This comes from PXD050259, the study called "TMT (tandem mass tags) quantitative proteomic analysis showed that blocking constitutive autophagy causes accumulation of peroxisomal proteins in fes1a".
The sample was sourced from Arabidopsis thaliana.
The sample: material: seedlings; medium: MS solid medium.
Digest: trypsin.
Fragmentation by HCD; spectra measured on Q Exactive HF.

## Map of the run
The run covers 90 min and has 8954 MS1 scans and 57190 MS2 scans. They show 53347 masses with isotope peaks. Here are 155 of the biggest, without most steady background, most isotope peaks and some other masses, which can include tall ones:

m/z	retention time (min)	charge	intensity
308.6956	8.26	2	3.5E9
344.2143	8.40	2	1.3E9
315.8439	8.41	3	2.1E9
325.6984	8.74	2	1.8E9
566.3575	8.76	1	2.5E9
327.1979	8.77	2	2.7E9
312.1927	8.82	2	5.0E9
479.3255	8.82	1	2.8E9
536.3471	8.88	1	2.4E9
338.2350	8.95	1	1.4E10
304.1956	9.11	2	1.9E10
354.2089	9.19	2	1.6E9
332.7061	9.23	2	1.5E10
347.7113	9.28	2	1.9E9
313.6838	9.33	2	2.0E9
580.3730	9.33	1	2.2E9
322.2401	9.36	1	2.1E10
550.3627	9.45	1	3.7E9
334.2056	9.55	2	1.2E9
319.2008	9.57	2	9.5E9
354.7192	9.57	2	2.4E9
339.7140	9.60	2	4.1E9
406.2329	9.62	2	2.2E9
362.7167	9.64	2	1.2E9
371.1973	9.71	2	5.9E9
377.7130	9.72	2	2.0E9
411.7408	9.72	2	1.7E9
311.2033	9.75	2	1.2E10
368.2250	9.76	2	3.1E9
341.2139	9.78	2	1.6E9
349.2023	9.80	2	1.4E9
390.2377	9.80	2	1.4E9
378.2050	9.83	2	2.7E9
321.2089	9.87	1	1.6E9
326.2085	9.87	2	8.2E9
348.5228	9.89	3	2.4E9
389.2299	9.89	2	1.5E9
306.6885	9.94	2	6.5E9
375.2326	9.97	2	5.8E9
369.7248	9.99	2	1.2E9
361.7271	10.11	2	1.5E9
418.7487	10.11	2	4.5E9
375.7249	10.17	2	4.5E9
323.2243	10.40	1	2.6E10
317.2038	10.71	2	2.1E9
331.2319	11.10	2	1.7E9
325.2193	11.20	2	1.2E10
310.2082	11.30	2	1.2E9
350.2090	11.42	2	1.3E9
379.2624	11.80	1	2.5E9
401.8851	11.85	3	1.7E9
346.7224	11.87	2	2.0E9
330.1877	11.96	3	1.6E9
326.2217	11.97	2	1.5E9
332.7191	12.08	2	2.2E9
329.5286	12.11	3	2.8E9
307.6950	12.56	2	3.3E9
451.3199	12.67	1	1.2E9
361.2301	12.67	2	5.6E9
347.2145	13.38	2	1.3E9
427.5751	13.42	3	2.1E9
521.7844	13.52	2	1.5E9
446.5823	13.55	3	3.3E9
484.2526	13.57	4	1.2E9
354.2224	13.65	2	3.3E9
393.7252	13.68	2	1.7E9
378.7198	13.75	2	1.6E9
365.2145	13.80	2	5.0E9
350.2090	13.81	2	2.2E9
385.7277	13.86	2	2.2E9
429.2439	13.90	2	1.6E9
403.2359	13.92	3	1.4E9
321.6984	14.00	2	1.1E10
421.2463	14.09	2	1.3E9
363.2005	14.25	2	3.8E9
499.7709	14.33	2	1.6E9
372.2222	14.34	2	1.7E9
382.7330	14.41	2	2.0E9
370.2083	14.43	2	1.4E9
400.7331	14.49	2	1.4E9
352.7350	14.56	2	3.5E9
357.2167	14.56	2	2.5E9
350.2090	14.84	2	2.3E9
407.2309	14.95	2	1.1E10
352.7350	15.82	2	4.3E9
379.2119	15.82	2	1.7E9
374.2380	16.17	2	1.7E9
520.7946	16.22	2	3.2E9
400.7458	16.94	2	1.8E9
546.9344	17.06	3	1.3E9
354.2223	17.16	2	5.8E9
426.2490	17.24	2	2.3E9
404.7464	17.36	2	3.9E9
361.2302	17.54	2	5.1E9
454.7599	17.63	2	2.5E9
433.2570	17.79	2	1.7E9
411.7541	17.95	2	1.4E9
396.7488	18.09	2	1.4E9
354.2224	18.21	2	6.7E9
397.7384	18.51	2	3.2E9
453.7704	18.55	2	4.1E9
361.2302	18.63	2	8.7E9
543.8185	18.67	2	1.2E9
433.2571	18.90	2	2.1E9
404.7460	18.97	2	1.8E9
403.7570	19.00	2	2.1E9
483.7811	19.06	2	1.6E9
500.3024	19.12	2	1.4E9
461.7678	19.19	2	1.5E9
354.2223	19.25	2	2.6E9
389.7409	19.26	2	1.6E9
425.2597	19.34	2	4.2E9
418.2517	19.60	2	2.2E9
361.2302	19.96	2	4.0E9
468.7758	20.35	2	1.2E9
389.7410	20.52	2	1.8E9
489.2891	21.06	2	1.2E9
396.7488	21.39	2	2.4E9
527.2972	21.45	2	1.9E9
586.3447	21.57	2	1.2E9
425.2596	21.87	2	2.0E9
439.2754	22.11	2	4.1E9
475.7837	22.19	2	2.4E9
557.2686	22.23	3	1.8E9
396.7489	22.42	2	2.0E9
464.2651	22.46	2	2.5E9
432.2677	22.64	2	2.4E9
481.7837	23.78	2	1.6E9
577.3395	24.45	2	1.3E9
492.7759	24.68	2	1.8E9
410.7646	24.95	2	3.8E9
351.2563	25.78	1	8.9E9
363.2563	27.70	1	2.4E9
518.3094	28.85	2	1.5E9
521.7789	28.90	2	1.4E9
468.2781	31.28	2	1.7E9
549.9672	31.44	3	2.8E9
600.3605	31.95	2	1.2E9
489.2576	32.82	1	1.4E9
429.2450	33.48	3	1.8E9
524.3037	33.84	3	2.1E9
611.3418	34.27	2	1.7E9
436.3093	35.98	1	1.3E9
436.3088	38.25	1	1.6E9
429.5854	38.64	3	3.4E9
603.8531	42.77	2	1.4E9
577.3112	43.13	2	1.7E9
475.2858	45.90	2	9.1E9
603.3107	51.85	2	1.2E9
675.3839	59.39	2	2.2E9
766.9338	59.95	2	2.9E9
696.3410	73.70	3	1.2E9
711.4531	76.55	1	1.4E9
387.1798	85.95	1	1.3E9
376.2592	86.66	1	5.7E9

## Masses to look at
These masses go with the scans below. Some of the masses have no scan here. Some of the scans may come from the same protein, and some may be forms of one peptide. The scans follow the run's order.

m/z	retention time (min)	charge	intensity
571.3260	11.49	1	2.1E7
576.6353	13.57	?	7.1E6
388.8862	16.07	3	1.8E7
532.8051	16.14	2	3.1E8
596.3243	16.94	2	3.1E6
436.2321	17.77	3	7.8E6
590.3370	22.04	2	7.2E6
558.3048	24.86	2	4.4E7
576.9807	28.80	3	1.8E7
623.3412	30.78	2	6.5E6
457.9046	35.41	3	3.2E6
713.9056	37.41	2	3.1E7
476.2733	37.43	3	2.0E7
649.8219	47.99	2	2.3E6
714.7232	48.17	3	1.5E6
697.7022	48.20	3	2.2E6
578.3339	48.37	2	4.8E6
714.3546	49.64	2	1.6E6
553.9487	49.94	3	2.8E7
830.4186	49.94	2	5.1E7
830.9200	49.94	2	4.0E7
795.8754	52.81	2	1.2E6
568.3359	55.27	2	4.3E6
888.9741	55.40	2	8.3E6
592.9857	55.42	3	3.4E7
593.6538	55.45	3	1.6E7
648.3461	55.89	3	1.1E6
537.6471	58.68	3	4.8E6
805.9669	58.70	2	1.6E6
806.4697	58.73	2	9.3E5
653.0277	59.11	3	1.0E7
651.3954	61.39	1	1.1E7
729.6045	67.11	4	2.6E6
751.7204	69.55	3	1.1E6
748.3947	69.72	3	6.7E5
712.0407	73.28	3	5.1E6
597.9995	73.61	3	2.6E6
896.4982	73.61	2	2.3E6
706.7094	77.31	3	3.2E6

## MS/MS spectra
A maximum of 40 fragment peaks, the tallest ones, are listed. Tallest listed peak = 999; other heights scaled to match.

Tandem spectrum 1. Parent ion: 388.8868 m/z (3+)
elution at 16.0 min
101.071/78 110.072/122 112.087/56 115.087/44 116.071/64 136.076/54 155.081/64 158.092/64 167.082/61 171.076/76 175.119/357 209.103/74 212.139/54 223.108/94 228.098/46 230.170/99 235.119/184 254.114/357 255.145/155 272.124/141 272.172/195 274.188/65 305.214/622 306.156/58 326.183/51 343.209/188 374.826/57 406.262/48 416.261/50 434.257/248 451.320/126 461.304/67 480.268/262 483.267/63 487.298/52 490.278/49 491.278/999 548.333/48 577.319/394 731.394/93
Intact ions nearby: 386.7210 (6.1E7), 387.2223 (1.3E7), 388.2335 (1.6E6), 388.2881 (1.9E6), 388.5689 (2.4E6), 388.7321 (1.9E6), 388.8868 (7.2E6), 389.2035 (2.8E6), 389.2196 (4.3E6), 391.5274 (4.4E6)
First choice: (+304.21)-EGPPHAPR (almost certain, 99%)
Source protein: Double-stranded RNA-binding protein 4 (DBR4, Q8H1D4)
Marked peaks: 110.072 [imm H], 112.087 [imm R-NH3], 155.081 [internal-GP], 158.092 [y1-NH3], 175.119 [y1], 209.103 [internal-HA], 235.119 [internal-PH], 255.145 [y2-NH3], 272.172 [y2], 305.214 [whole tag], 306.156 [internal-PHA], 326.183 [y3-NH3], 343.209 [y3], 406.262 [a1], 434.257 [b1], 480.268 [y4], 491.278 [b2], 577.319 [y5], 731.394 [y7]

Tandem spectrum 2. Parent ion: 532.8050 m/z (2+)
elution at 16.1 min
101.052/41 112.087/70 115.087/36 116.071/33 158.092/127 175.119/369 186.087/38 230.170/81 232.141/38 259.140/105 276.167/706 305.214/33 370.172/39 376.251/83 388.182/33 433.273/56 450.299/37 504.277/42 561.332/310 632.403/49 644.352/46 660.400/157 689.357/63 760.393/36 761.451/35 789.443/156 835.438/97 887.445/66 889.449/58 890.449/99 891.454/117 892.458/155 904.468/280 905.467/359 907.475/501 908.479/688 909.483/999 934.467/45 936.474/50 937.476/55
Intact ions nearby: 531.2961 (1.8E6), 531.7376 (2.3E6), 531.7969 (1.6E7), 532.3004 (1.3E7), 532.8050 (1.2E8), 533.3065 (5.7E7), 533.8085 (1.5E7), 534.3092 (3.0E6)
First choice: (+304.21)-AGQVETR (almost certain, 99%)
Source protein: Jacalin-related lectin 11 (JAL11, Q5XF82)
Marked peaks: 112.087 [imm R-NH3], 158.092 [y1-NH3], 175.119 [y1], 259.140 [y2-NH3], 276.167 [y2], 305.214 [whole tag], 376.251 [b1], 388.182 [y3-NH3], 433.273 [b2], 504.277 [y4], 561.332 [b3], 632.403 [a4], 660.400 [b4], 689.357 [y6], 761.451 [a5], 789.443 [b5]

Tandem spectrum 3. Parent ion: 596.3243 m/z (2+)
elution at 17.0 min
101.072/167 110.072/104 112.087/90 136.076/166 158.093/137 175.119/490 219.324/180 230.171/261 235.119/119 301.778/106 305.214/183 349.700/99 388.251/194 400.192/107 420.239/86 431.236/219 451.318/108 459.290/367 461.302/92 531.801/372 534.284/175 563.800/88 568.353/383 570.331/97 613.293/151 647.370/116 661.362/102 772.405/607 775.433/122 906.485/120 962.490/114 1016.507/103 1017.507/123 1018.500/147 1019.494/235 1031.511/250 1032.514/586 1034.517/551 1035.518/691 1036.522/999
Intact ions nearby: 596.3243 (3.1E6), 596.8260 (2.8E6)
First choice: (+304.21)-DNLQNQR (almost certain, 98%)
Source protein: B-box zinc finger protein 19 (BBX19, C0SVM5)
Marked peaks: 101.072 [imm Q], 112.087 [imm R-NH3], 158.093 [y1-NH3], 175.119 [y1], 305.214 [whole tag], 400.192 [y3-NH3], 420.239 [b1], 534.284 [b2], 647.370 [b3], 772.405 [y6], 775.433 [b4]

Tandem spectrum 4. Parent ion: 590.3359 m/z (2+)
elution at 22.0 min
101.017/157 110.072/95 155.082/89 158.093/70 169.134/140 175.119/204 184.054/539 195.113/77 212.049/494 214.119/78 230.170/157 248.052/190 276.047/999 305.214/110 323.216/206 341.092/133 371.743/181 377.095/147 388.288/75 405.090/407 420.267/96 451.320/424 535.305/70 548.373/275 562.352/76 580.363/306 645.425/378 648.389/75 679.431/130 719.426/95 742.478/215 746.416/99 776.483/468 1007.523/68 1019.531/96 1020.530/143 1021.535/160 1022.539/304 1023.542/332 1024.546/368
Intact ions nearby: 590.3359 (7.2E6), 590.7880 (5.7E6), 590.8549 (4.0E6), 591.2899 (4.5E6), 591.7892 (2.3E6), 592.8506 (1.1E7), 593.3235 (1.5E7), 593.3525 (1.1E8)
First choice: (+304.21)-ETIAAQSR (highly likely, 90%)
Source protein: ABC transporter G family member 7 (ABCG7, Q9ZU35)
Marked peaks: 158.093 [y1-NH3], 175.119 [y1], 305.214 [whole tag], 535.305 [b2], 648.389 [b3], 719.426 [b4], 746.416 [y7]

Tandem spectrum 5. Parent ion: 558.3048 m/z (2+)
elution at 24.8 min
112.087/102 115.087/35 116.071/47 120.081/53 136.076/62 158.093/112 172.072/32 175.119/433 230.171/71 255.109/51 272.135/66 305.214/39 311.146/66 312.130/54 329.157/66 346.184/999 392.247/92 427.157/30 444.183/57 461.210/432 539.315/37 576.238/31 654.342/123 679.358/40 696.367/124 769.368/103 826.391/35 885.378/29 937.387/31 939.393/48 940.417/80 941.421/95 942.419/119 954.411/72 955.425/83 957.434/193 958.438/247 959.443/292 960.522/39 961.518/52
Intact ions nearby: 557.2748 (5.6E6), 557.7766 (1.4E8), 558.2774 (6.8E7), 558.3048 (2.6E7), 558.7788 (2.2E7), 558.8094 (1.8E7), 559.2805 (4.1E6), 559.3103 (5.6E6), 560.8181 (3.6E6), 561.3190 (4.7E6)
First choice: (+304.21)-DSATYVR (highly likely, 95%)
Source protein: Bifunctional protein FolD 4, chloroplastic (FOLD4, O65271)
Marked peaks: 112.087 [imm R-NH3], 136.076 [imm Y], 158.093 [y1-NH3], 175.119 [y1], 305.214 [whole tag], 392.247 [a1], 679.358 [b4], 696.367 [y6]
Looks chimeric with: (+304.21)-SFDDGNR (2+), giving 346.184 [y3], 461.210 [y4], 539.315 [b2], 576.238 [y5], 654.342 [b3], 769.368 [b4], 826.391 [b5]

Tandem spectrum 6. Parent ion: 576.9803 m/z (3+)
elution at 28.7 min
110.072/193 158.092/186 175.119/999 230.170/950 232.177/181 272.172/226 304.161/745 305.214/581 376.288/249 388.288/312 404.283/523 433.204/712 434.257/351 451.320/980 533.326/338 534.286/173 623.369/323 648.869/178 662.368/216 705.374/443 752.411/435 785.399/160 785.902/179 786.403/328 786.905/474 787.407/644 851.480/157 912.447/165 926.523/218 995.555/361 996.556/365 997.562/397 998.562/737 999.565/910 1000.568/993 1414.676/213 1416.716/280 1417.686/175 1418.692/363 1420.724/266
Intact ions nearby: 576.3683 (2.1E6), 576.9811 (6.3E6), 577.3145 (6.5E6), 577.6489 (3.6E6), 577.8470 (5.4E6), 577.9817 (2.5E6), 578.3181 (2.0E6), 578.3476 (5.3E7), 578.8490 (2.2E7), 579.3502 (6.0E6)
First choice: (+304.21)-EIDK(+304.21)SDEER (almost certain, 99%)
Source protein: Peroxisomal and mitochondrial division factor 2 (PMD2, Q9SHJ6)
Marked peaks: 158.092 [y1-NH3], 175.119 [y1], 304.161 [y2], 305.214 [whole tag], 433.204 [y3], 434.257 [b1], 534.286 [y6(2+)], 648.869 [b6(2+)], 662.368 [b3]

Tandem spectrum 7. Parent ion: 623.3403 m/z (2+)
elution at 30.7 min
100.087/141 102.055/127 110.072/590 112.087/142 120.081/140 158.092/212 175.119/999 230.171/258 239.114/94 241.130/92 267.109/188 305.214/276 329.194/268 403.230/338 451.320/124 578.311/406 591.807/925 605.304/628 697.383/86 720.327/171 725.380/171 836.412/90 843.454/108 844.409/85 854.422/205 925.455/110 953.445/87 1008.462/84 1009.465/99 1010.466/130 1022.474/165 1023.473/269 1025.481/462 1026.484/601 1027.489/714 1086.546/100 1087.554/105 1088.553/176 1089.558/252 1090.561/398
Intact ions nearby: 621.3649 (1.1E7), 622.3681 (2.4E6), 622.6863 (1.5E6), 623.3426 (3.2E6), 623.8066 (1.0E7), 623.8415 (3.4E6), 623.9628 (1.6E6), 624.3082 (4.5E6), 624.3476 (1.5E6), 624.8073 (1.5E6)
First choice: (+304.21)-PPATGDIDR (highly likely, 90%)
Source protein: Serine/threonine-protein phosphatase PP2A-5 catalytic subunit (PP2A5, O04951)
Marked peaks: 112.087 [imm R-NH3], 158.092 [y1-NH3], 175.119 [y1], 305.214 [whole tag], 403.230 [y3], 843.454 [b6], 844.409 [y8]

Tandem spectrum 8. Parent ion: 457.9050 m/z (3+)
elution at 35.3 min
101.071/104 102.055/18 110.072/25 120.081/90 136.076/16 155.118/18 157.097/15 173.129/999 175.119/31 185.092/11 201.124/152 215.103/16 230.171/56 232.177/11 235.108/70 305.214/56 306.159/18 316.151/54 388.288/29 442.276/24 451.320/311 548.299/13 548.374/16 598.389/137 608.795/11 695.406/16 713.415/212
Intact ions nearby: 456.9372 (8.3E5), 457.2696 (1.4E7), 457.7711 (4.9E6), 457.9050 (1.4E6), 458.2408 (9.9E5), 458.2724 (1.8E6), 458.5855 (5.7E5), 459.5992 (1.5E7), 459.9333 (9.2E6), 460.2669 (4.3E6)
First choice: (+304.21)-FRAEEEMR (highly likely, 90%)
Source protein: Peroxisomal and mitochondrial division factor 2 (PMD2, Q9SHJ6)
Marked peaks: 102.055 [imm E], 120.081 [imm F], 175.119 [y1], 305.214 [whole tag], 306.159 [y2]

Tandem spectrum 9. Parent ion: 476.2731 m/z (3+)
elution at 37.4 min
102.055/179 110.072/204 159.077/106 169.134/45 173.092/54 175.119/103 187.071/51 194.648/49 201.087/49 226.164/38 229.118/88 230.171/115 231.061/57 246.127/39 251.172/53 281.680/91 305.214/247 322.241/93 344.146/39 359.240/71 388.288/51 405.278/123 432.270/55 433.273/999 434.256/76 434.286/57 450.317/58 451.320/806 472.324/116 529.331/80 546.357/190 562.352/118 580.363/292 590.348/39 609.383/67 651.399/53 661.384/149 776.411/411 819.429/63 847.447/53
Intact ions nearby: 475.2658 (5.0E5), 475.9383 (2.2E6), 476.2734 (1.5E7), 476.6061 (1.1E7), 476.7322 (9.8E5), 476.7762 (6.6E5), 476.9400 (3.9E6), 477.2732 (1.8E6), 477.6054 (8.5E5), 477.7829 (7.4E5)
First choice: (+304.21)-QLDDAEK(+304.21) (almost certain, 99%)
Source protein: Peroxisomal and mitochondrial division factor 2 (PMD2, Q9SHJ6)
Marked peaks: 102.055 [imm E], 159.077 [internal-DA-CO], 173.092 [internal-AE-CO], 187.071 [internal-DA], 201.087 [internal-AE], 226.164 [y1(2+)], 229.118 [internal-LD], 231.061 [internal-DD], 281.680 [y2-H2O(2+)], 305.214 [whole tag], 344.146 [internal-LDD], 405.278 [a1], 433.273 [b1], 451.320 [y1], 529.331 [b2-NH3], 546.357 [b2], 562.352 [y2-H2O], 580.363 [y2], 651.399 [y3], 661.384 [b3], 776.411 [b4], 847.447 [b5]
Looks chimeric with: (+304.21)-EVGNDHLALR (3+), giving 175.119 [y1], 359.240 [y3], 472.324 [y4], 590.348 [b3], 609.383 [y5]

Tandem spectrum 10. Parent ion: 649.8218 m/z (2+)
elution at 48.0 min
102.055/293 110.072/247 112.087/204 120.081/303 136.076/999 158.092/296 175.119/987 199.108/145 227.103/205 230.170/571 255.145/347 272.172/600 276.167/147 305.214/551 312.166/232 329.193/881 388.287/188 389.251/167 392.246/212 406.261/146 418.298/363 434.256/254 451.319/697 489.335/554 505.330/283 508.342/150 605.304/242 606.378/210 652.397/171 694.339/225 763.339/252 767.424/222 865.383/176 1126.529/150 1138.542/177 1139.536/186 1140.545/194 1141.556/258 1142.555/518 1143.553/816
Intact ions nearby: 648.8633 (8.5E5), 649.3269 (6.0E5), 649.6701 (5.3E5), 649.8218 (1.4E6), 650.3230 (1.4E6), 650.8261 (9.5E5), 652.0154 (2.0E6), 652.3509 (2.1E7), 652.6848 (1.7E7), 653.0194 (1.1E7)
First choice: (+304.21)-EMEFEGPR (almost certain, 99%)
Source protein: Serine/threonine-protein kinase TOR (TOR, Q9FR53)
Marked peaks: 102.055 [imm E], 112.087 [imm R-NH3], 120.081 [imm F], 158.092 [y1-NH3], 175.119 [y1], 255.145 [y2-NH3], 272.172 [y2], 305.214 [whole tag], 312.166 [y3-NH3], 329.193 [y3], 406.261 [a1], 434.256 [b1], 605.304 [y5], 694.339 [b3], 865.383 [y7]

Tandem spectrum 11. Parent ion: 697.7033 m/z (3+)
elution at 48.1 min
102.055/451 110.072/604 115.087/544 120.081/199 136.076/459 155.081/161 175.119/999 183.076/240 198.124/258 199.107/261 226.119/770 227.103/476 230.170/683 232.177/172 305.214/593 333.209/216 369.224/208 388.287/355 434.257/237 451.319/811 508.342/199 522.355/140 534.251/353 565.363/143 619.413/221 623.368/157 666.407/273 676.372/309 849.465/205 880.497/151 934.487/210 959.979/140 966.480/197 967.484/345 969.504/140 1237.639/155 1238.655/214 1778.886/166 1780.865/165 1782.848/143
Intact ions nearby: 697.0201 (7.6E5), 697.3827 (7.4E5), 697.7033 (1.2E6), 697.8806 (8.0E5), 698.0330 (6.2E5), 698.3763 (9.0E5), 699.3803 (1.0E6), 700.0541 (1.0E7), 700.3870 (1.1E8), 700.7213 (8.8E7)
First choice: (+304.21)-ESFNEVK(+304.21)DETER (highly likely, 90%)
Source protein: THO complex subunit 7B (THO7B, Q9M8T6)
Marked peaks: 102.055 [imm E], 120.081 [imm F], 175.119 [y1], 305.214 [whole tag], 434.257 [b1], 534.251 [y4]

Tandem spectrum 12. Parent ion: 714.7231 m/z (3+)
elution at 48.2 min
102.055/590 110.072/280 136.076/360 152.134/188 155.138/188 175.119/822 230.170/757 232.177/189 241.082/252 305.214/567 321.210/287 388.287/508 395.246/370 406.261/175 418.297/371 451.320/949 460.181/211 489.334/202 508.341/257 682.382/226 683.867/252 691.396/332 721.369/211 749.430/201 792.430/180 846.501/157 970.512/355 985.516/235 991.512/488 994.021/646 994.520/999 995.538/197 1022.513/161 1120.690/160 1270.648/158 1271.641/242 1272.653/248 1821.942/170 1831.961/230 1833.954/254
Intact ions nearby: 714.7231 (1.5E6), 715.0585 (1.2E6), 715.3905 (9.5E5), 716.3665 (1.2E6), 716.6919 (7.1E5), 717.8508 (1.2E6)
First choice: (+304.21)-TEGEEATAEAEK(+304.21)LR (highly likely, 90%)
Source protein: Peroxisomal and mitochondrial division factor 2 (PMD2, Q9SHJ6)
Marked peaks: 102.055 [imm E], 175.119 [y1], 305.214 [whole tag], 406.261 [b1], 721.369 [b4], 1022.513 [b7]

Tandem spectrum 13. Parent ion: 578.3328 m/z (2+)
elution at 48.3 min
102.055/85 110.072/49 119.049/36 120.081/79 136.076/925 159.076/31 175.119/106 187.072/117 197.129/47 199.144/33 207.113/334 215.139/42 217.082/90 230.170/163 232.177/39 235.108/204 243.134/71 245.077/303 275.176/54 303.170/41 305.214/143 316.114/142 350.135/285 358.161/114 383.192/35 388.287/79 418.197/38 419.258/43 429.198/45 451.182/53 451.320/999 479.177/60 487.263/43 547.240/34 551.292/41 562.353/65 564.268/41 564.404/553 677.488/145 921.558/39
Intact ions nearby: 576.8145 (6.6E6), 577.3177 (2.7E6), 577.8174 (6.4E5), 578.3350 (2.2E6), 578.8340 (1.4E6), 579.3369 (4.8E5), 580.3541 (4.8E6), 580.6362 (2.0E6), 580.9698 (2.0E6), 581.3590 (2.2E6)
First choice: YADELIK(+304.21) (highly likely, 90%)
Source protein: Fructose-bisphosphate aldolase 5, cytosolic (FBA5, O65581) (or a close relative)
Marked peaks: 102.055 [imm E], 136.076 [imm Y], 159.076 [internal-AD-CO], 187.072 [internal-AD], 207.113 [a2], 215.139 [internal-EL-CO], 217.082 [internal-DE-CO], 235.108 [b2], 243.134 [internal-EL], 245.077 [internal-DE], 305.214 [whole tag], 316.114 [internal-ADE], 350.135 [b3], 358.161 [internal-DEL], 429.198 [internal-ADEL], 451.182 [a4], 451.320 [y1], 479.177 [b4], 564.404 [y2], 677.488 [y3], 921.558 [y5]

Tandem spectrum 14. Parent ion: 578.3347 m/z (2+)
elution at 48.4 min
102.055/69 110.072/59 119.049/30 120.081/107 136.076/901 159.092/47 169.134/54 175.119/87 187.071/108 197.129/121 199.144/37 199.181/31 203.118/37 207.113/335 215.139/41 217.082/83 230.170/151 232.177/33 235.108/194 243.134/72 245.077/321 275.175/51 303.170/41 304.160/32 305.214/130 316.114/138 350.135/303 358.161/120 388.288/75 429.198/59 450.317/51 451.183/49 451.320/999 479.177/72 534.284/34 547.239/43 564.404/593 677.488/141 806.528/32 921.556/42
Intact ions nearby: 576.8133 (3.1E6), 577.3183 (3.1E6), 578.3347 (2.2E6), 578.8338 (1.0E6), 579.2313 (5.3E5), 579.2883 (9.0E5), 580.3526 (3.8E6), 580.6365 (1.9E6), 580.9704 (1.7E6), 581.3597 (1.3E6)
Same precursor as scan 13 and at about the same time. Shared peaks include that scan's b2, b3, b4, y1, y2, y3 and y5.
First choice: YADELIK(+304.21) (highly likely, 95%)
Source protein: Fructose-bisphosphate aldolase 5, cytosolic (FBA5, O65581) (or a close relative)
Marked peaks: 102.055 [imm E], 136.076 [imm Y], 187.071 [internal-AD], 207.113 [a2], 215.139 [internal-EL-CO], 217.082 [internal-DE-CO], 235.108 [b2], 243.134 [internal-EL], 245.077 [internal-DE], 305.214 [whole tag], 316.114 [internal-ADE], 350.135 [b3], 358.161 [internal-DEL], 429.198 [internal-ADEL], 451.183 [a4], 451.320 [y1], 479.177 [b4], 564.404 [y2], 677.488 [y3], 806.528 [y4], 921.556 [y5]

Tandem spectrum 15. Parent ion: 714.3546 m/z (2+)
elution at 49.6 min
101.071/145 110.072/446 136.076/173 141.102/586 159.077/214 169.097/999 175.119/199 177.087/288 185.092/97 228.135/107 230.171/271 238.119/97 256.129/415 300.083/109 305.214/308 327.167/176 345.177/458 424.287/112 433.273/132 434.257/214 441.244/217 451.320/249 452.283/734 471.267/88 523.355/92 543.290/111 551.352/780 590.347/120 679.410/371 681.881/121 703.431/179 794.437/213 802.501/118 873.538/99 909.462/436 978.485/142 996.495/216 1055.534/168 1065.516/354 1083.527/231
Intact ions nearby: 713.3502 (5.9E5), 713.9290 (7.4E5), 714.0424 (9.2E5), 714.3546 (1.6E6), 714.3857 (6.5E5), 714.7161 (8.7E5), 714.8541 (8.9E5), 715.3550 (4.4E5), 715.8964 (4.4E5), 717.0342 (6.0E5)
First choice: (+304.21)-FVQDDSSPASA (almost certain, 99%)
Source protein: Protein AIG2 A (AIG2A, P54121)
Marked peaks: 101.071 [imm Q], 141.102 [internal-PA-CO], 159.077 [y2-H2O], 169.097 [internal-PA], 177.087 [y2], 185.092 [internal-SP], 228.135 [internal-VQ], 238.119 [internal-SPA-H2O], 256.129 [internal-SPA], 305.214 [whole tag], 327.167 [y4-H2O], 345.177 [y4], 424.287 [a1], 452.283 [b1], 523.355 [a2], 551.352 [b2], 679.410 [b3], 794.437 [b4], 909.462 [b5], 978.485 [b6-H2O], 996.495 [b6], 1055.534 [a7], 1065.516 [b7-H2O], 1083.527 [b7]

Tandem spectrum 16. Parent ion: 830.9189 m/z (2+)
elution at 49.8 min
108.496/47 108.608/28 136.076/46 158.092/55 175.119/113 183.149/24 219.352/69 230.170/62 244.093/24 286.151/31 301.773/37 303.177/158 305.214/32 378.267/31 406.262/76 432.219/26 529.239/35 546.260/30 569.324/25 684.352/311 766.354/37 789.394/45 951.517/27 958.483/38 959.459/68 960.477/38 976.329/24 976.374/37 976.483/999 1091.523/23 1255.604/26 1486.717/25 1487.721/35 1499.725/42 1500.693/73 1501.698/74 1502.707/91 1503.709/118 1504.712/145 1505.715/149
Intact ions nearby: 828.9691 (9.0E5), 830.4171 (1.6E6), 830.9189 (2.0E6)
First choice: (+304.21)-TYDPIGYNEGAR via the M+1 peak (almost certain, 99%)
Source protein: Jacalin-related lectin 11 (JAL11, Q5XF82)
Marked peaks: 136.076 [imm Y], 158.092 [y1-NH3], 175.119 [y1], 244.093 [internal-NE], 286.151 [y3-NH3], 303.177 [y3], 305.214 [whole tag], 378.267 [a1], 406.262 [b1], 432.219 [y4], 529.239 [y5-NH3], 546.260 [y5], 569.324 [b2], 684.352 [b3], 766.354 [y7], 951.517 [b6], 958.483 [y9-H2O], 959.459 [y9-NH3], 976.483 [y9], 1091.523 [y10]

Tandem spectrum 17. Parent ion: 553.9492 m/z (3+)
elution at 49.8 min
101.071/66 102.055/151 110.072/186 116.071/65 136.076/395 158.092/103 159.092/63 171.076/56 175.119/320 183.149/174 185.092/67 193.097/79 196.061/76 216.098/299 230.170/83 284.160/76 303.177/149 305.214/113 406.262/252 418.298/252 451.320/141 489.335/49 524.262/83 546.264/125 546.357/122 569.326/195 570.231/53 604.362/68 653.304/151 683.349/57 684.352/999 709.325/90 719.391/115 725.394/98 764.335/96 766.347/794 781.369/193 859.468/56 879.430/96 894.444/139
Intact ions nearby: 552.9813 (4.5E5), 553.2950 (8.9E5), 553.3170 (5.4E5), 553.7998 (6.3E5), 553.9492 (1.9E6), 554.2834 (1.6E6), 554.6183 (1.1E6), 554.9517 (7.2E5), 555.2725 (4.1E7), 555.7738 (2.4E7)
First choice: (+304.21)-TYDPIGYNEGAR (almost certain, 99%)
Source protein: Jacalin-related lectin 11 (JAL11, Q5XF82)
Marked peaks: 102.055 [imm E], 136.076 [imm Y], 158.092 [y1-NH3], 175.119 [y1], 303.177 [y3], 305.214 [whole tag], 406.262 [b1], 546.264 [y5], 569.326 [b2], 684.352 [b3], 709.325 [y6], 766.347 [y7], 879.430 [y8]

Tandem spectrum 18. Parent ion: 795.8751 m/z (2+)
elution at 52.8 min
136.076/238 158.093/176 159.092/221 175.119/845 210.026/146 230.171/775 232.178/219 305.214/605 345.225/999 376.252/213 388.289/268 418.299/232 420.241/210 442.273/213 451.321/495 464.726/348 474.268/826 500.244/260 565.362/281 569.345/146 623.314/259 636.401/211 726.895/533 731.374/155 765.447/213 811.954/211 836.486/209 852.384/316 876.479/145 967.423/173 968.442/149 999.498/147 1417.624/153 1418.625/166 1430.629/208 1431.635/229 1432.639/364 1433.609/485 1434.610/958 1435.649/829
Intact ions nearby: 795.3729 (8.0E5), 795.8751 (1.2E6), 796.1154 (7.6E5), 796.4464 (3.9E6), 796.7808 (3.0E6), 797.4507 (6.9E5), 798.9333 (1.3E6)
First choice: (+304.21)-GFDDGGDYDGIR (highly likely, 90%)
Source protein: Jacalin-related lectin 11 (JAL11, Q5XF82)
Marked peaks: 136.076 [imm Y], 158.093 [y1-NH3], 175.119 [y1], 305.214 [whole tag], 345.225 [y3], 623.314 [y5], 852.384 [y8], 967.423 [y9], 968.442 [b7]

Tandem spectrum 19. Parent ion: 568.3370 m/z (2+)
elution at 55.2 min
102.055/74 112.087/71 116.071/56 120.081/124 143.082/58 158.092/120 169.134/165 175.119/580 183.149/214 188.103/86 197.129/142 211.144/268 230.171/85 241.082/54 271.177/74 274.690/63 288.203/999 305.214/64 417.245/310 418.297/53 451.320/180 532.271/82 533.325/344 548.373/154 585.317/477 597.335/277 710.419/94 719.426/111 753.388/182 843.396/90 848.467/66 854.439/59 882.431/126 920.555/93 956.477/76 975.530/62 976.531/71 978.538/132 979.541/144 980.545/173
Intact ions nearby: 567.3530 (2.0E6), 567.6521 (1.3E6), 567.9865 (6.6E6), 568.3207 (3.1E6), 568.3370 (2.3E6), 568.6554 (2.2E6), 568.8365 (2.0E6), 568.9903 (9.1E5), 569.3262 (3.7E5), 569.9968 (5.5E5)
First choice: (+304.21)-SLVDEIR (about even, 50%); alternatively (+304.21)-VLSDELR (less likely, 20%)
Source protein: THO complex subunit 7B (THO7B, Q9M8T6), if the peptide is right
Marked peaks (top candidate): 102.055 [imm E], 112.087 [imm R-NH3], 158.092 [y1-NH3], 175.119 [y1], 271.177 [y2-NH3], 288.203 [y2], 305.214 [whole tag], 417.245 [y3], 532.271 [y4], 719.426 [b4], 848.467 [b5]

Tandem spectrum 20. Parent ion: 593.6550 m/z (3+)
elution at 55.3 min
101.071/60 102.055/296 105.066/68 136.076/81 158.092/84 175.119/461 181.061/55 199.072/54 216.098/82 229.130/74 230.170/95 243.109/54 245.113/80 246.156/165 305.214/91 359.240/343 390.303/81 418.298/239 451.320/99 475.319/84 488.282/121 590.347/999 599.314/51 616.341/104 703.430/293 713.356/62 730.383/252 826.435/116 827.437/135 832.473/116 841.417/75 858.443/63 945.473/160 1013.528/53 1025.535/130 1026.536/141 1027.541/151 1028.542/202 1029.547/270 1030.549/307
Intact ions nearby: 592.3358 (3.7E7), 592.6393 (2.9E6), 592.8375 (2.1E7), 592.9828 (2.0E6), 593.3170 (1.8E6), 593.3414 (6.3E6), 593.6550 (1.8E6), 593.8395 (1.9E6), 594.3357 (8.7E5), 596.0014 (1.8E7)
First choice: (+304.21)-IGDLESQNQELAR via the M+2 peak (almost certain, 99%)
Source protein: Peroxisomal and mitochondrial division factor 2 (PMD2, Q9SHJ6)
Marked peaks: 101.071 [imm Q], 102.055 [imm E], 158.092 [y1-NH3], 175.119 [y1], 216.098 [internal-SQ], 229.130 [y2-NH3], 243.109 [internal-QN], 246.156 [y2], 305.214 [whole tag], 359.240 [y3], 390.303 [a1], 418.298 [b1], 475.319 [b2], 488.282 [y4], 590.347 [b3], 599.314 [y5-NH3], 616.341 [y5], 703.430 [b4], 713.356 [y6-NH3], 730.383 [y6], 832.473 [b5], 841.417 [y7-NH3], 858.443 [y7], 945.473 [y8], 1029.547 [b7-H2O], 1030.549 [b7-H2O iso1]

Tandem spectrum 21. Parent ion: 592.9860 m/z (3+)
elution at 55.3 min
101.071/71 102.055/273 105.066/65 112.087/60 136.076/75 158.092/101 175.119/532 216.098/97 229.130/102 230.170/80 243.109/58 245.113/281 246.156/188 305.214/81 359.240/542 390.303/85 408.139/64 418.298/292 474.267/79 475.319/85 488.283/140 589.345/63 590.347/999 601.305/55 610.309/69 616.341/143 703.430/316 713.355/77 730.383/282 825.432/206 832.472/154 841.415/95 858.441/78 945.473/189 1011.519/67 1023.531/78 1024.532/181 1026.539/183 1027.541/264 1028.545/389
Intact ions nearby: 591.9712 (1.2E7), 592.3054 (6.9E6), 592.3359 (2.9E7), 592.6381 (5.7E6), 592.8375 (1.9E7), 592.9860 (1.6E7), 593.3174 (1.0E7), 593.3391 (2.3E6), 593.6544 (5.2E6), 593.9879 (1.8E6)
First choice: (+304.21)-IGDLESQNQELAR (almost certain, 99%)
Source protein: Peroxisomal and mitochondrial division factor 2 (PMD2, Q9SHJ6)
Marked peaks: 101.071 [imm Q], 102.055 [imm E], 112.087 [imm R-NH3], 158.092 [y1-NH3], 175.119 [y1], 216.098 [internal-SQ], 229.130 [y2-NH3], 243.109 [internal-QN], 246.156 [y2], 305.214 [whole tag], 359.240 [y3], 390.303 [a1], 418.298 [b1], 475.319 [b2], 488.283 [y4], 590.347 [b3], 616.341 [y5], 703.430 [b4], 713.355 [y6-NH3], 730.383 [y6], 832.472 [b5], 841.415 [y7-NH3], 858.441 [y7], 945.473 [y8]

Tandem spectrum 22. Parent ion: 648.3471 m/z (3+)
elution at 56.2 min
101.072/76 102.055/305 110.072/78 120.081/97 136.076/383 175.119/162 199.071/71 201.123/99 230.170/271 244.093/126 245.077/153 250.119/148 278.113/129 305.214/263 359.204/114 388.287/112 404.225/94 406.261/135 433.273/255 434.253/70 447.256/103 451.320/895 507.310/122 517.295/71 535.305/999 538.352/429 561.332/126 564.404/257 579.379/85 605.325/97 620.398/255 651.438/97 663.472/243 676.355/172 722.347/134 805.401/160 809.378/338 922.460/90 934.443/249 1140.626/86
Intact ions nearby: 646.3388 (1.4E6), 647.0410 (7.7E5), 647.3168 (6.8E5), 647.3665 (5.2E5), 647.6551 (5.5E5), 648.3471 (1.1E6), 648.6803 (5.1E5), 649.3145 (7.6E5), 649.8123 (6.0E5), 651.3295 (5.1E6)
First choice: (+304.21)-QQDEELDELSK(+304.21) via the M+1 peak (almost certain, 99%)
Source protein: Syntaxin-61 (SYP61, Q946Y7)
Marked peaks: 101.072 [imm Q], 102.055 [imm E], 305.214 [whole tag], 433.273 [b1], 451.320 [y1], 538.352 [y2], 561.332 [b2], 651.438 [y3], 676.355 [b3], 805.401 [b4], 934.443 [b5]

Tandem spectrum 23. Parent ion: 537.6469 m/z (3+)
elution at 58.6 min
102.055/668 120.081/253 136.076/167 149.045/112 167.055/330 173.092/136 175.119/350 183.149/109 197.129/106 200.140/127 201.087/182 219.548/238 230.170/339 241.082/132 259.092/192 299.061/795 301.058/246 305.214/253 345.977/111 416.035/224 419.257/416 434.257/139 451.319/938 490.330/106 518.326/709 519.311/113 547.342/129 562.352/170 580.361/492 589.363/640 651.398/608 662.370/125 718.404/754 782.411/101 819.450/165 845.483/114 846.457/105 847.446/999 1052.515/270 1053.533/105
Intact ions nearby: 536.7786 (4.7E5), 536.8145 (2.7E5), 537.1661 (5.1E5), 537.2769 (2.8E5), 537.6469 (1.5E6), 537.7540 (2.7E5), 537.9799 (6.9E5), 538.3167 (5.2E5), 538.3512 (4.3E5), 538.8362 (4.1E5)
First choice: (+304.21)-NVAEEIAEK(+304.21) (almost certain, 99%)
Source protein: AT4g30600/F17I23_60 (At4g30600, Q9M0A0)
Marked peaks: 102.055 [imm E], 173.092 [internal-AE-CO], 201.087 [internal-AE], 241.082 [internal-EE-H2O], 259.092 [internal-EE], 305.214 [whole tag], 419.257 [b1], 451.319 [y1], 490.330 [a2], 518.326 [b2], 562.352 [y2-H2O], 580.361 [y2], 589.363 [b3], 651.398 [y3], 718.404 [b4], 819.450 [a5], 847.446 [b5]

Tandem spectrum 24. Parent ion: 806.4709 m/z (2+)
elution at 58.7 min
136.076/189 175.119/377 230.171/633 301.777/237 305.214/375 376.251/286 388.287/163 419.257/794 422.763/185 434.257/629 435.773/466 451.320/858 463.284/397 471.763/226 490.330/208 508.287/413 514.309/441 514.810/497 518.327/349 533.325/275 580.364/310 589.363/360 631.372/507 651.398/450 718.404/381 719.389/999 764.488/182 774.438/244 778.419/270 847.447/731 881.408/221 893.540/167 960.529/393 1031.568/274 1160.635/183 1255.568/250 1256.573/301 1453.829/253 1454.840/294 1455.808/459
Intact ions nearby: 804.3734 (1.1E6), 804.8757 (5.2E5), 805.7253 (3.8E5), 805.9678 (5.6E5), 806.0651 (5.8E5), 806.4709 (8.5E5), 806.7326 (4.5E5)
First choice: (+304.21)-NVAEEIAEK(+304.21) via the M+1 peak (almost certain, 99%)
Source protein: AT4g30600/F17I23_60 (At4g30600, Q9M0A0)
Marked peaks: 305.214 [whole tag], 419.257 [b1], 451.320 [y1], 490.330 [a2], 518.327 [b2], 580.364 [y2], 589.363 [b3], 651.398 [y3], 718.404 [b4], 764.488 [y4], 847.447 [b5], 960.529 [b6], 1031.568 [b7]

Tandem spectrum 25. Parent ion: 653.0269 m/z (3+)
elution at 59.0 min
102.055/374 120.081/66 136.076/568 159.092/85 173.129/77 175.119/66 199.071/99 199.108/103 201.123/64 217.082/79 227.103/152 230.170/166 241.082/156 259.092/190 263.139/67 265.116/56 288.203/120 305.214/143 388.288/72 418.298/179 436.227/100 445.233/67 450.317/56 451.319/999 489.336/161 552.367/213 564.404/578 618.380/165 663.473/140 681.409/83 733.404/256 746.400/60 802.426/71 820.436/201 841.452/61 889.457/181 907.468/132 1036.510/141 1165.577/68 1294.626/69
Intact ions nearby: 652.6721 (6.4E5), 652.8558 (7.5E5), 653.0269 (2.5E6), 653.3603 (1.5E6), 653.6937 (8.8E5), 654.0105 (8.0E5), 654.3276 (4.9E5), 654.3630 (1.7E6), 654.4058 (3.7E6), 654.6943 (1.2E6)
First choice: (+304.21)-LAEDSSEEEVLK(+304.21) (almost certain, 99%)
Source protein: Bifunctional protein FolD 4, chloroplastic (FOLD4, O65271)
Marked peaks: 102.055 [imm E], 199.071 [internal-SE-H2O], 217.082 [internal-SE], 241.082 [internal-EE-H2O], 259.092 [internal-EE], 305.214 [whole tag], 418.298 [b1], 451.319 [y1], 489.336 [b2], 564.404 [y2], 618.380 [b3], 663.473 [y3], 733.404 [b4], 802.426 [b5-H2O], 820.436 [b5], 889.457 [b6-H2O], 907.468 [b6], 1036.510 [b7]

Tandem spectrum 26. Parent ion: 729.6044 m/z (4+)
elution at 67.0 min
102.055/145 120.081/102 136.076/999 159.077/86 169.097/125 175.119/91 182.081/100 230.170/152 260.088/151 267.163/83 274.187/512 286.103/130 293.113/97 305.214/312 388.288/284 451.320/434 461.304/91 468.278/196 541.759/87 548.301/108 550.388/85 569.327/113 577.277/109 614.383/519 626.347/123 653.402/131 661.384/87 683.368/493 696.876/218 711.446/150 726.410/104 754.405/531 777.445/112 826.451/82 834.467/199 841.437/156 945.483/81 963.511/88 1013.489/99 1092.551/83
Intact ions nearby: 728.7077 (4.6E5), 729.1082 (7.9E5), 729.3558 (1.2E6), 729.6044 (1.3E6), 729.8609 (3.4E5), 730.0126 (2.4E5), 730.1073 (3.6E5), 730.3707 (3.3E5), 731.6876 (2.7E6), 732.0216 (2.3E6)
First choice: (+304.21)-YTGGASGDSAASESLYEEGYK(+304.21)Y via the M+2 peak (almost certain, 99%)
Source protein: Fructose-bisphosphate aldolase 5, cytosolic (FBA5, O65581)
Marked peaks: 102.055 [imm E], 136.076 [imm Y], 159.077 [internal-TG], 182.081 [y1], 260.088 [internal-SGD], 293.113 [internal-YE], 305.214 [whole tag], 468.278 [b1], 569.327 [b2], 614.383 [y2], 626.347 [b3], 683.368 [b4], 726.410 [a5], 754.405 [b5], 777.445 [y3], 834.467 [y4], 841.437 [b6], 963.511 [y5], 1013.489 [b8], 1092.551 [y6]

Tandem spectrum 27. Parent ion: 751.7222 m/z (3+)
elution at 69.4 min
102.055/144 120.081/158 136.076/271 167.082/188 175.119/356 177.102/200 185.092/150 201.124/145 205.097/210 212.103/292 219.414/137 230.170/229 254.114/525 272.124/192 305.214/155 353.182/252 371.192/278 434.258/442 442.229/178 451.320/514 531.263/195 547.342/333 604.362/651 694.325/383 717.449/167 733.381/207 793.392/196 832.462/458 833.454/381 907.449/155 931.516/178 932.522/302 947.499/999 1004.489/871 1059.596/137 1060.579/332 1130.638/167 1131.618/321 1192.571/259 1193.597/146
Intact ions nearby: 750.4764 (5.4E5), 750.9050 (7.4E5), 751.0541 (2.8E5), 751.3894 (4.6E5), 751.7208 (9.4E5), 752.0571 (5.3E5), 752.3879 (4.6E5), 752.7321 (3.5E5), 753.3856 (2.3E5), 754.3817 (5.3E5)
First choice: (+304.21)-EIGLDDISTPNVYNQNR via the M+1 peak (almost certain, 99%)
Source protein: Sec-independent protein translocase protein TATB, chloroplastic (TATB, Q9XH75)
Marked peaks: 102.055 [imm E], 136.076 [imm Y], 175.119 [y1], 201.124 [internal-IS], 212.103 [internal-PN], 305.214 [whole tag], 434.258 [b1], 531.263 [y4], 547.342 [b2], 604.362 [b3], 694.325 [y5], 717.449 [b4], 793.392 [y6], 947.499 [b6], 1004.489 [y8], 1060.579 [b7], 1192.571 [y10]

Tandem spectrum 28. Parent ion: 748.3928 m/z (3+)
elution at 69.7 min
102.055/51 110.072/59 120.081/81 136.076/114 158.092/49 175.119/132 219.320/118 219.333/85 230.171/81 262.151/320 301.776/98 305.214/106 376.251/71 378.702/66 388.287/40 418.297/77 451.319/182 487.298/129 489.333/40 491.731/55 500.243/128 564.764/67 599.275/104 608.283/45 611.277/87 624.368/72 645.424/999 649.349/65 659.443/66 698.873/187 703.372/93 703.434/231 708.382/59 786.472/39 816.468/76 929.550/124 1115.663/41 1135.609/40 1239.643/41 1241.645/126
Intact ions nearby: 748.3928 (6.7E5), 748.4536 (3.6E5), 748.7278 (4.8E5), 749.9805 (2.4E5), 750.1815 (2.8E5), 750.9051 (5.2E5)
First choice: (+304.21)-AHENQDESVLLTDALAGR (almost certain, 99%)
Source protein: Zinc finger CCCH domain-containing protein 44 (At3g51120, Q9SD34)
Marked peaks: 102.055 [imm E], 110.072 [imm H], 158.092 [y1-NH3], 175.119 [y1], 305.214 [whole tag], 376.251 [b1], 378.702 [b4(2+)], 487.298 [y5], 491.731 [b6-NH3(2+)], 500.243 [b6(2+)], 564.764 [b7(2+)], 599.275 [b8-H2O(2+)], 608.283 [b8(2+)], 703.372 [y7], 816.468 [y8], 929.550 [y9]

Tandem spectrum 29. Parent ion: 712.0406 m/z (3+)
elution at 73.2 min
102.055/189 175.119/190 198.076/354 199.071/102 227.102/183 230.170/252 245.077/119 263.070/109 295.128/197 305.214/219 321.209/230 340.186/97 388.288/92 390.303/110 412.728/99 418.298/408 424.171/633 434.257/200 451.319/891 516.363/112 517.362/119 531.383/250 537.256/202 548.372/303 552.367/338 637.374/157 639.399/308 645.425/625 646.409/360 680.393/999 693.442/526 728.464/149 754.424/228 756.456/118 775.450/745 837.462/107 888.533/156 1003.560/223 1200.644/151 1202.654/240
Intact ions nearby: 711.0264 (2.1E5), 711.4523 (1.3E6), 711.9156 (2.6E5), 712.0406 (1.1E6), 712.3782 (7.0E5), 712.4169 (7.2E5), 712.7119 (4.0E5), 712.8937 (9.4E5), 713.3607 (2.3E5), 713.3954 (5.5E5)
First choice: (+304.21)-IIDELDTEM(+15.99)DSTK(+304.21) (almost certain, 99%)
Source protein: Syntaxin-61 (SYP61, Q946Y7)
Marked peaks: 102.055 [imm E], 305.214 [whole tag], 390.303 [a1], 418.298 [b1], 451.319 [y1], 531.383 [b2], 552.367 [y2], 639.399 [y3], 646.409 [b3], 754.424 [y4], 775.450 [b4], 837.462 [y5-CH4SO], 888.533 [b5], 1003.560 [b6]

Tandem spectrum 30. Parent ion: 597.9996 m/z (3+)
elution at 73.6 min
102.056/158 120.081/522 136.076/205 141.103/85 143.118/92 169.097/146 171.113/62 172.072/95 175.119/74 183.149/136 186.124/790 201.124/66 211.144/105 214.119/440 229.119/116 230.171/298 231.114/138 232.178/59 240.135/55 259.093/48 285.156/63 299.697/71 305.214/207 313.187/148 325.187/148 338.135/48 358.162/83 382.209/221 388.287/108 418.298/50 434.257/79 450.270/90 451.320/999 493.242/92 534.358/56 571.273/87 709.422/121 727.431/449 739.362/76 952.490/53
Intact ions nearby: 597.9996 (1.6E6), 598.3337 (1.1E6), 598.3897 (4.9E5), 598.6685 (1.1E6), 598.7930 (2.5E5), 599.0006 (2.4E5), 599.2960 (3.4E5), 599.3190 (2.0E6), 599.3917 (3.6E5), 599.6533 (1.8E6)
First choice: NVVEEPLNGIEFK(+304.21) (almost certain, 99%)
Source protein: Peroxisomal and mitochondrial division factor 2 (PMD2, Q9SHJ6)
Marked peaks: 102.056 [imm E], 120.081 [imm F], 143.118 [internal-GI-CO], 171.113 [internal-GI], 172.072 [internal-NG], 183.149 [internal-PL-CO], 186.124 [a2], 201.124 [internal-VE-CO], 211.144 [internal-PL], 214.119 [b2], 229.119 [internal-VE], 259.093 [internal-EE], 285.156 [internal-LNG], 299.697 [y2(2+)], 305.214 [whole tag], 313.187 [b3], 325.187 [internal-PLN], 358.162 [internal-VEE], 382.209 [internal-PLNG], 451.320 [y1], 571.273 [b5], 709.422 [y3-H2O], 727.431 [y3]

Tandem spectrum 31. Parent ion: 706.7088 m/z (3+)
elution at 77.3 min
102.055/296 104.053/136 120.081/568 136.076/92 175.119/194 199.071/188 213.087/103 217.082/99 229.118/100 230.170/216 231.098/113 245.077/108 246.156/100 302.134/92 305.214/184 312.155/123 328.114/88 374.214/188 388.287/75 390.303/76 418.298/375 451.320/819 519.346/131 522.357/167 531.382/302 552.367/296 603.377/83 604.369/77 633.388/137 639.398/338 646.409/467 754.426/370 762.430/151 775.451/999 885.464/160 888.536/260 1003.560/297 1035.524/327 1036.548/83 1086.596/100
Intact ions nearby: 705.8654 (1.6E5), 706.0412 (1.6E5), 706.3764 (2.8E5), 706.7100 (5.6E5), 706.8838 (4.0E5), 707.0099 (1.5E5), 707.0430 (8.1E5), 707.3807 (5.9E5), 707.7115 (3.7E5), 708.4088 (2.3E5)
Relative to scan 29, the neutral mass is about 16.00 Da lighter. The peaks in common include scan 29's b3, b4, b5, b6, y1, y2, y3 and y4.
First choice: (+304.21)-IIDELDTEMDSTK(+304.21) (almost certain, 99%)
Source protein: Syntaxin-61 (SYP61, Q946Y7)
Marked peaks: 102.055 [imm E], 104.053 [imm M], 199.071 [internal-DT-H2O], 213.087 [internal-TE-H2O], 217.082 [internal-DT], 229.118 [internal-ID], 231.098 [internal-TE], 245.077 [internal-DE], 305.214 [whole tag], 390.303 [a1], 418.298 [b1], 451.320 [y1], 531.382 [b2], 552.367 [y2], 639.398 [y3], 646.409 [b3], 754.426 [y4], 775.451 [b4], 885.464 [y5], 888.536 [b5], 1003.560 [b6], 1086.596 [b7-H2O]

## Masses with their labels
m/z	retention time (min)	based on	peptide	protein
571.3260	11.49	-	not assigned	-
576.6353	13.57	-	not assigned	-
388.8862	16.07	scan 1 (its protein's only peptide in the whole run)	(+304.21)-EGPPHAPR	DBR4 (rests on one peptide)
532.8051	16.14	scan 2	(+304.21)-AGQVETR	JAL11
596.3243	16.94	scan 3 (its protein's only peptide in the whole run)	(+304.21)-DNLQNQR	BBX19 (rests on one peptide)
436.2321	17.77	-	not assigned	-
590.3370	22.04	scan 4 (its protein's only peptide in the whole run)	(+304.21)-ETIAAQSR	ABCG7 (rests on one peptide)
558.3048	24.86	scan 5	(+304.21)-DSATYVR	FOLD4
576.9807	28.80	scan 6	(+304.21)-EIDK(+304.21)SDEER	PMD2
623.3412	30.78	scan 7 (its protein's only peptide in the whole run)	(+304.21)-PPATGDIDR	PP2A5 (rests on one peptide)
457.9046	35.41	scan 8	(+304.21)-FRAEEEMR	PMD2
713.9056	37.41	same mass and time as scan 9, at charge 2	(+304.21)-QLDDAEK(+304.21)	PMD2
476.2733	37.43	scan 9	(+304.21)-QLDDAEK(+304.21)	PMD2
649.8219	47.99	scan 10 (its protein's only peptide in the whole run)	(+304.21)-EMEFEGPR	TOR (rests on one peptide)
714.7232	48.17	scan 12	(+304.21)-TEGEEATAEAEK(+304.21)LR	PMD2
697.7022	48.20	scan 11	(+304.21)-ESFNEVK(+304.21)DETER	THO7B
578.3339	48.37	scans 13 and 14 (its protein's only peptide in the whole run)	YADELIK(+304.21)	FBA5 (or a close relative) (rests on one peptide)
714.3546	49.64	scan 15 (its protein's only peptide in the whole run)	(+304.21)-FVQDDSSPASA	AIG2A (rests on one peptide)
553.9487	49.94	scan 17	(+304.21)-TYDPIGYNEGAR	JAL11
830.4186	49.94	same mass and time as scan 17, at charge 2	(+304.21)-TYDPIGYNEGAR	JAL11
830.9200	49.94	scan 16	(+304.21)-TYDPIGYNEGAR via the M+1 peak	JAL11
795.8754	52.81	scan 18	(+304.21)-GFDDGGDYDGIR	JAL11
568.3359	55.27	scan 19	(+304.21)-SLVDEIR (only a guess)	THO7B, if the peptide is right
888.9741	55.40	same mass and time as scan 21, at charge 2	(+304.21)-IGDLESQNQELAR	PMD2
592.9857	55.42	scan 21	(+304.21)-IGDLESQNQELAR	PMD2
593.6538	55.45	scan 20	(+304.21)-IGDLESQNQELAR via the M+2 peak	PMD2
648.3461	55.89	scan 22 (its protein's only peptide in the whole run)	(+304.21)-QQDEELDELSK(+304.21) via the M+1 peak	SYP61 (rests on one peptide)
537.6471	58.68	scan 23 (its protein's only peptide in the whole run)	(+304.21)-NVAEEIAEK(+304.21)	AT4g30600/F17I23_60 (Q9M0A0) (rests on one peptide)
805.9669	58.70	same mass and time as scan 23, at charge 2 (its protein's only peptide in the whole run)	(+304.21)-NVAEEIAEK(+304.21)	AT4g30600/F17I23_60 (Q9M0A0) (rests on one peptide)
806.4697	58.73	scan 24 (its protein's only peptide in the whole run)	(+304.21)-NVAEEIAEK(+304.21) via the M+1 peak	AT4g30600/F17I23_60 (Q9M0A0) (rests on one peptide)
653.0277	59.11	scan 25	(+304.21)-LAEDSSEEEVLK(+304.21)	FOLD4
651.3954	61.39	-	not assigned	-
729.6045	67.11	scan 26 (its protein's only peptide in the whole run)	(+304.21)-YTGGASGDSAASESLYEEGYK(+304.21)Y via the M+2 peak	FBA5 (rests on one peptide)
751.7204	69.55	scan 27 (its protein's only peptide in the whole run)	(+304.21)-EIGLDDISTPNVYNQNR via the M+1 peak	TATB (rests on one peptide)
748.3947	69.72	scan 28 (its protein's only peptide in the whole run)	(+304.21)-AHENQDESVLLTDALAGR	At3g51120 (rests on one peptide)
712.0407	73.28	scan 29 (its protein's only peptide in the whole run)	(+304.21)-IIDELDTEM(+15.99)DSTK(+304.21)	SYP61 (rests on one peptide)
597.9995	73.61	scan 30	NVVEEPLNGIEFK(+304.21)	PMD2
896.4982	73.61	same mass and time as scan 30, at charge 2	NVVEEPLNGIEFK(+304.21)	PMD2
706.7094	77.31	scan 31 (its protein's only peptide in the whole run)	(+304.21)-IIDELDTEMDSTK(+304.21)	SYP61 (rests on one peptide)

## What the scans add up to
- Scans 2, 16, 17 and 18: 3 peptides of Jacalin-related lectin 11 (JAL11, Q5XF82). These scans cover residues 102-113, 160-171 and 192-198 of its 444 residues.
- Scans 5 and 25: 2 peptides of Bifunctional protein FolD 4, chloroplastic (FOLD4, O65271). These scans cover residues 112-118 and 136-147 of its 360 residues.
- Scans 6, 8, 9, 12, 20, 21 and 30: 6 peptides of Peroxisomal and mitochondrial division factor 2 (PMD2, Q9SHJ6). These scans cover residues 38-50, 86-94, 123-136, 189-196, 261-267 and 274-286 of its 323 residues.
- Scans 13, 14 and 26: 2 peptides of Fructose-bisphosphate aldolase 5, cytosolic (FBA5, O65581). These scans cover residues 8-14 and 337-358 of its 358 residues. 1 of the peptides could also come from a close relative.
- Scans 22, 29 and 31: 2 peptides of Syntaxin-61 (SYP61, Q946Y7). These scans cover residues 158-168 and 190-202 of its 245 residues.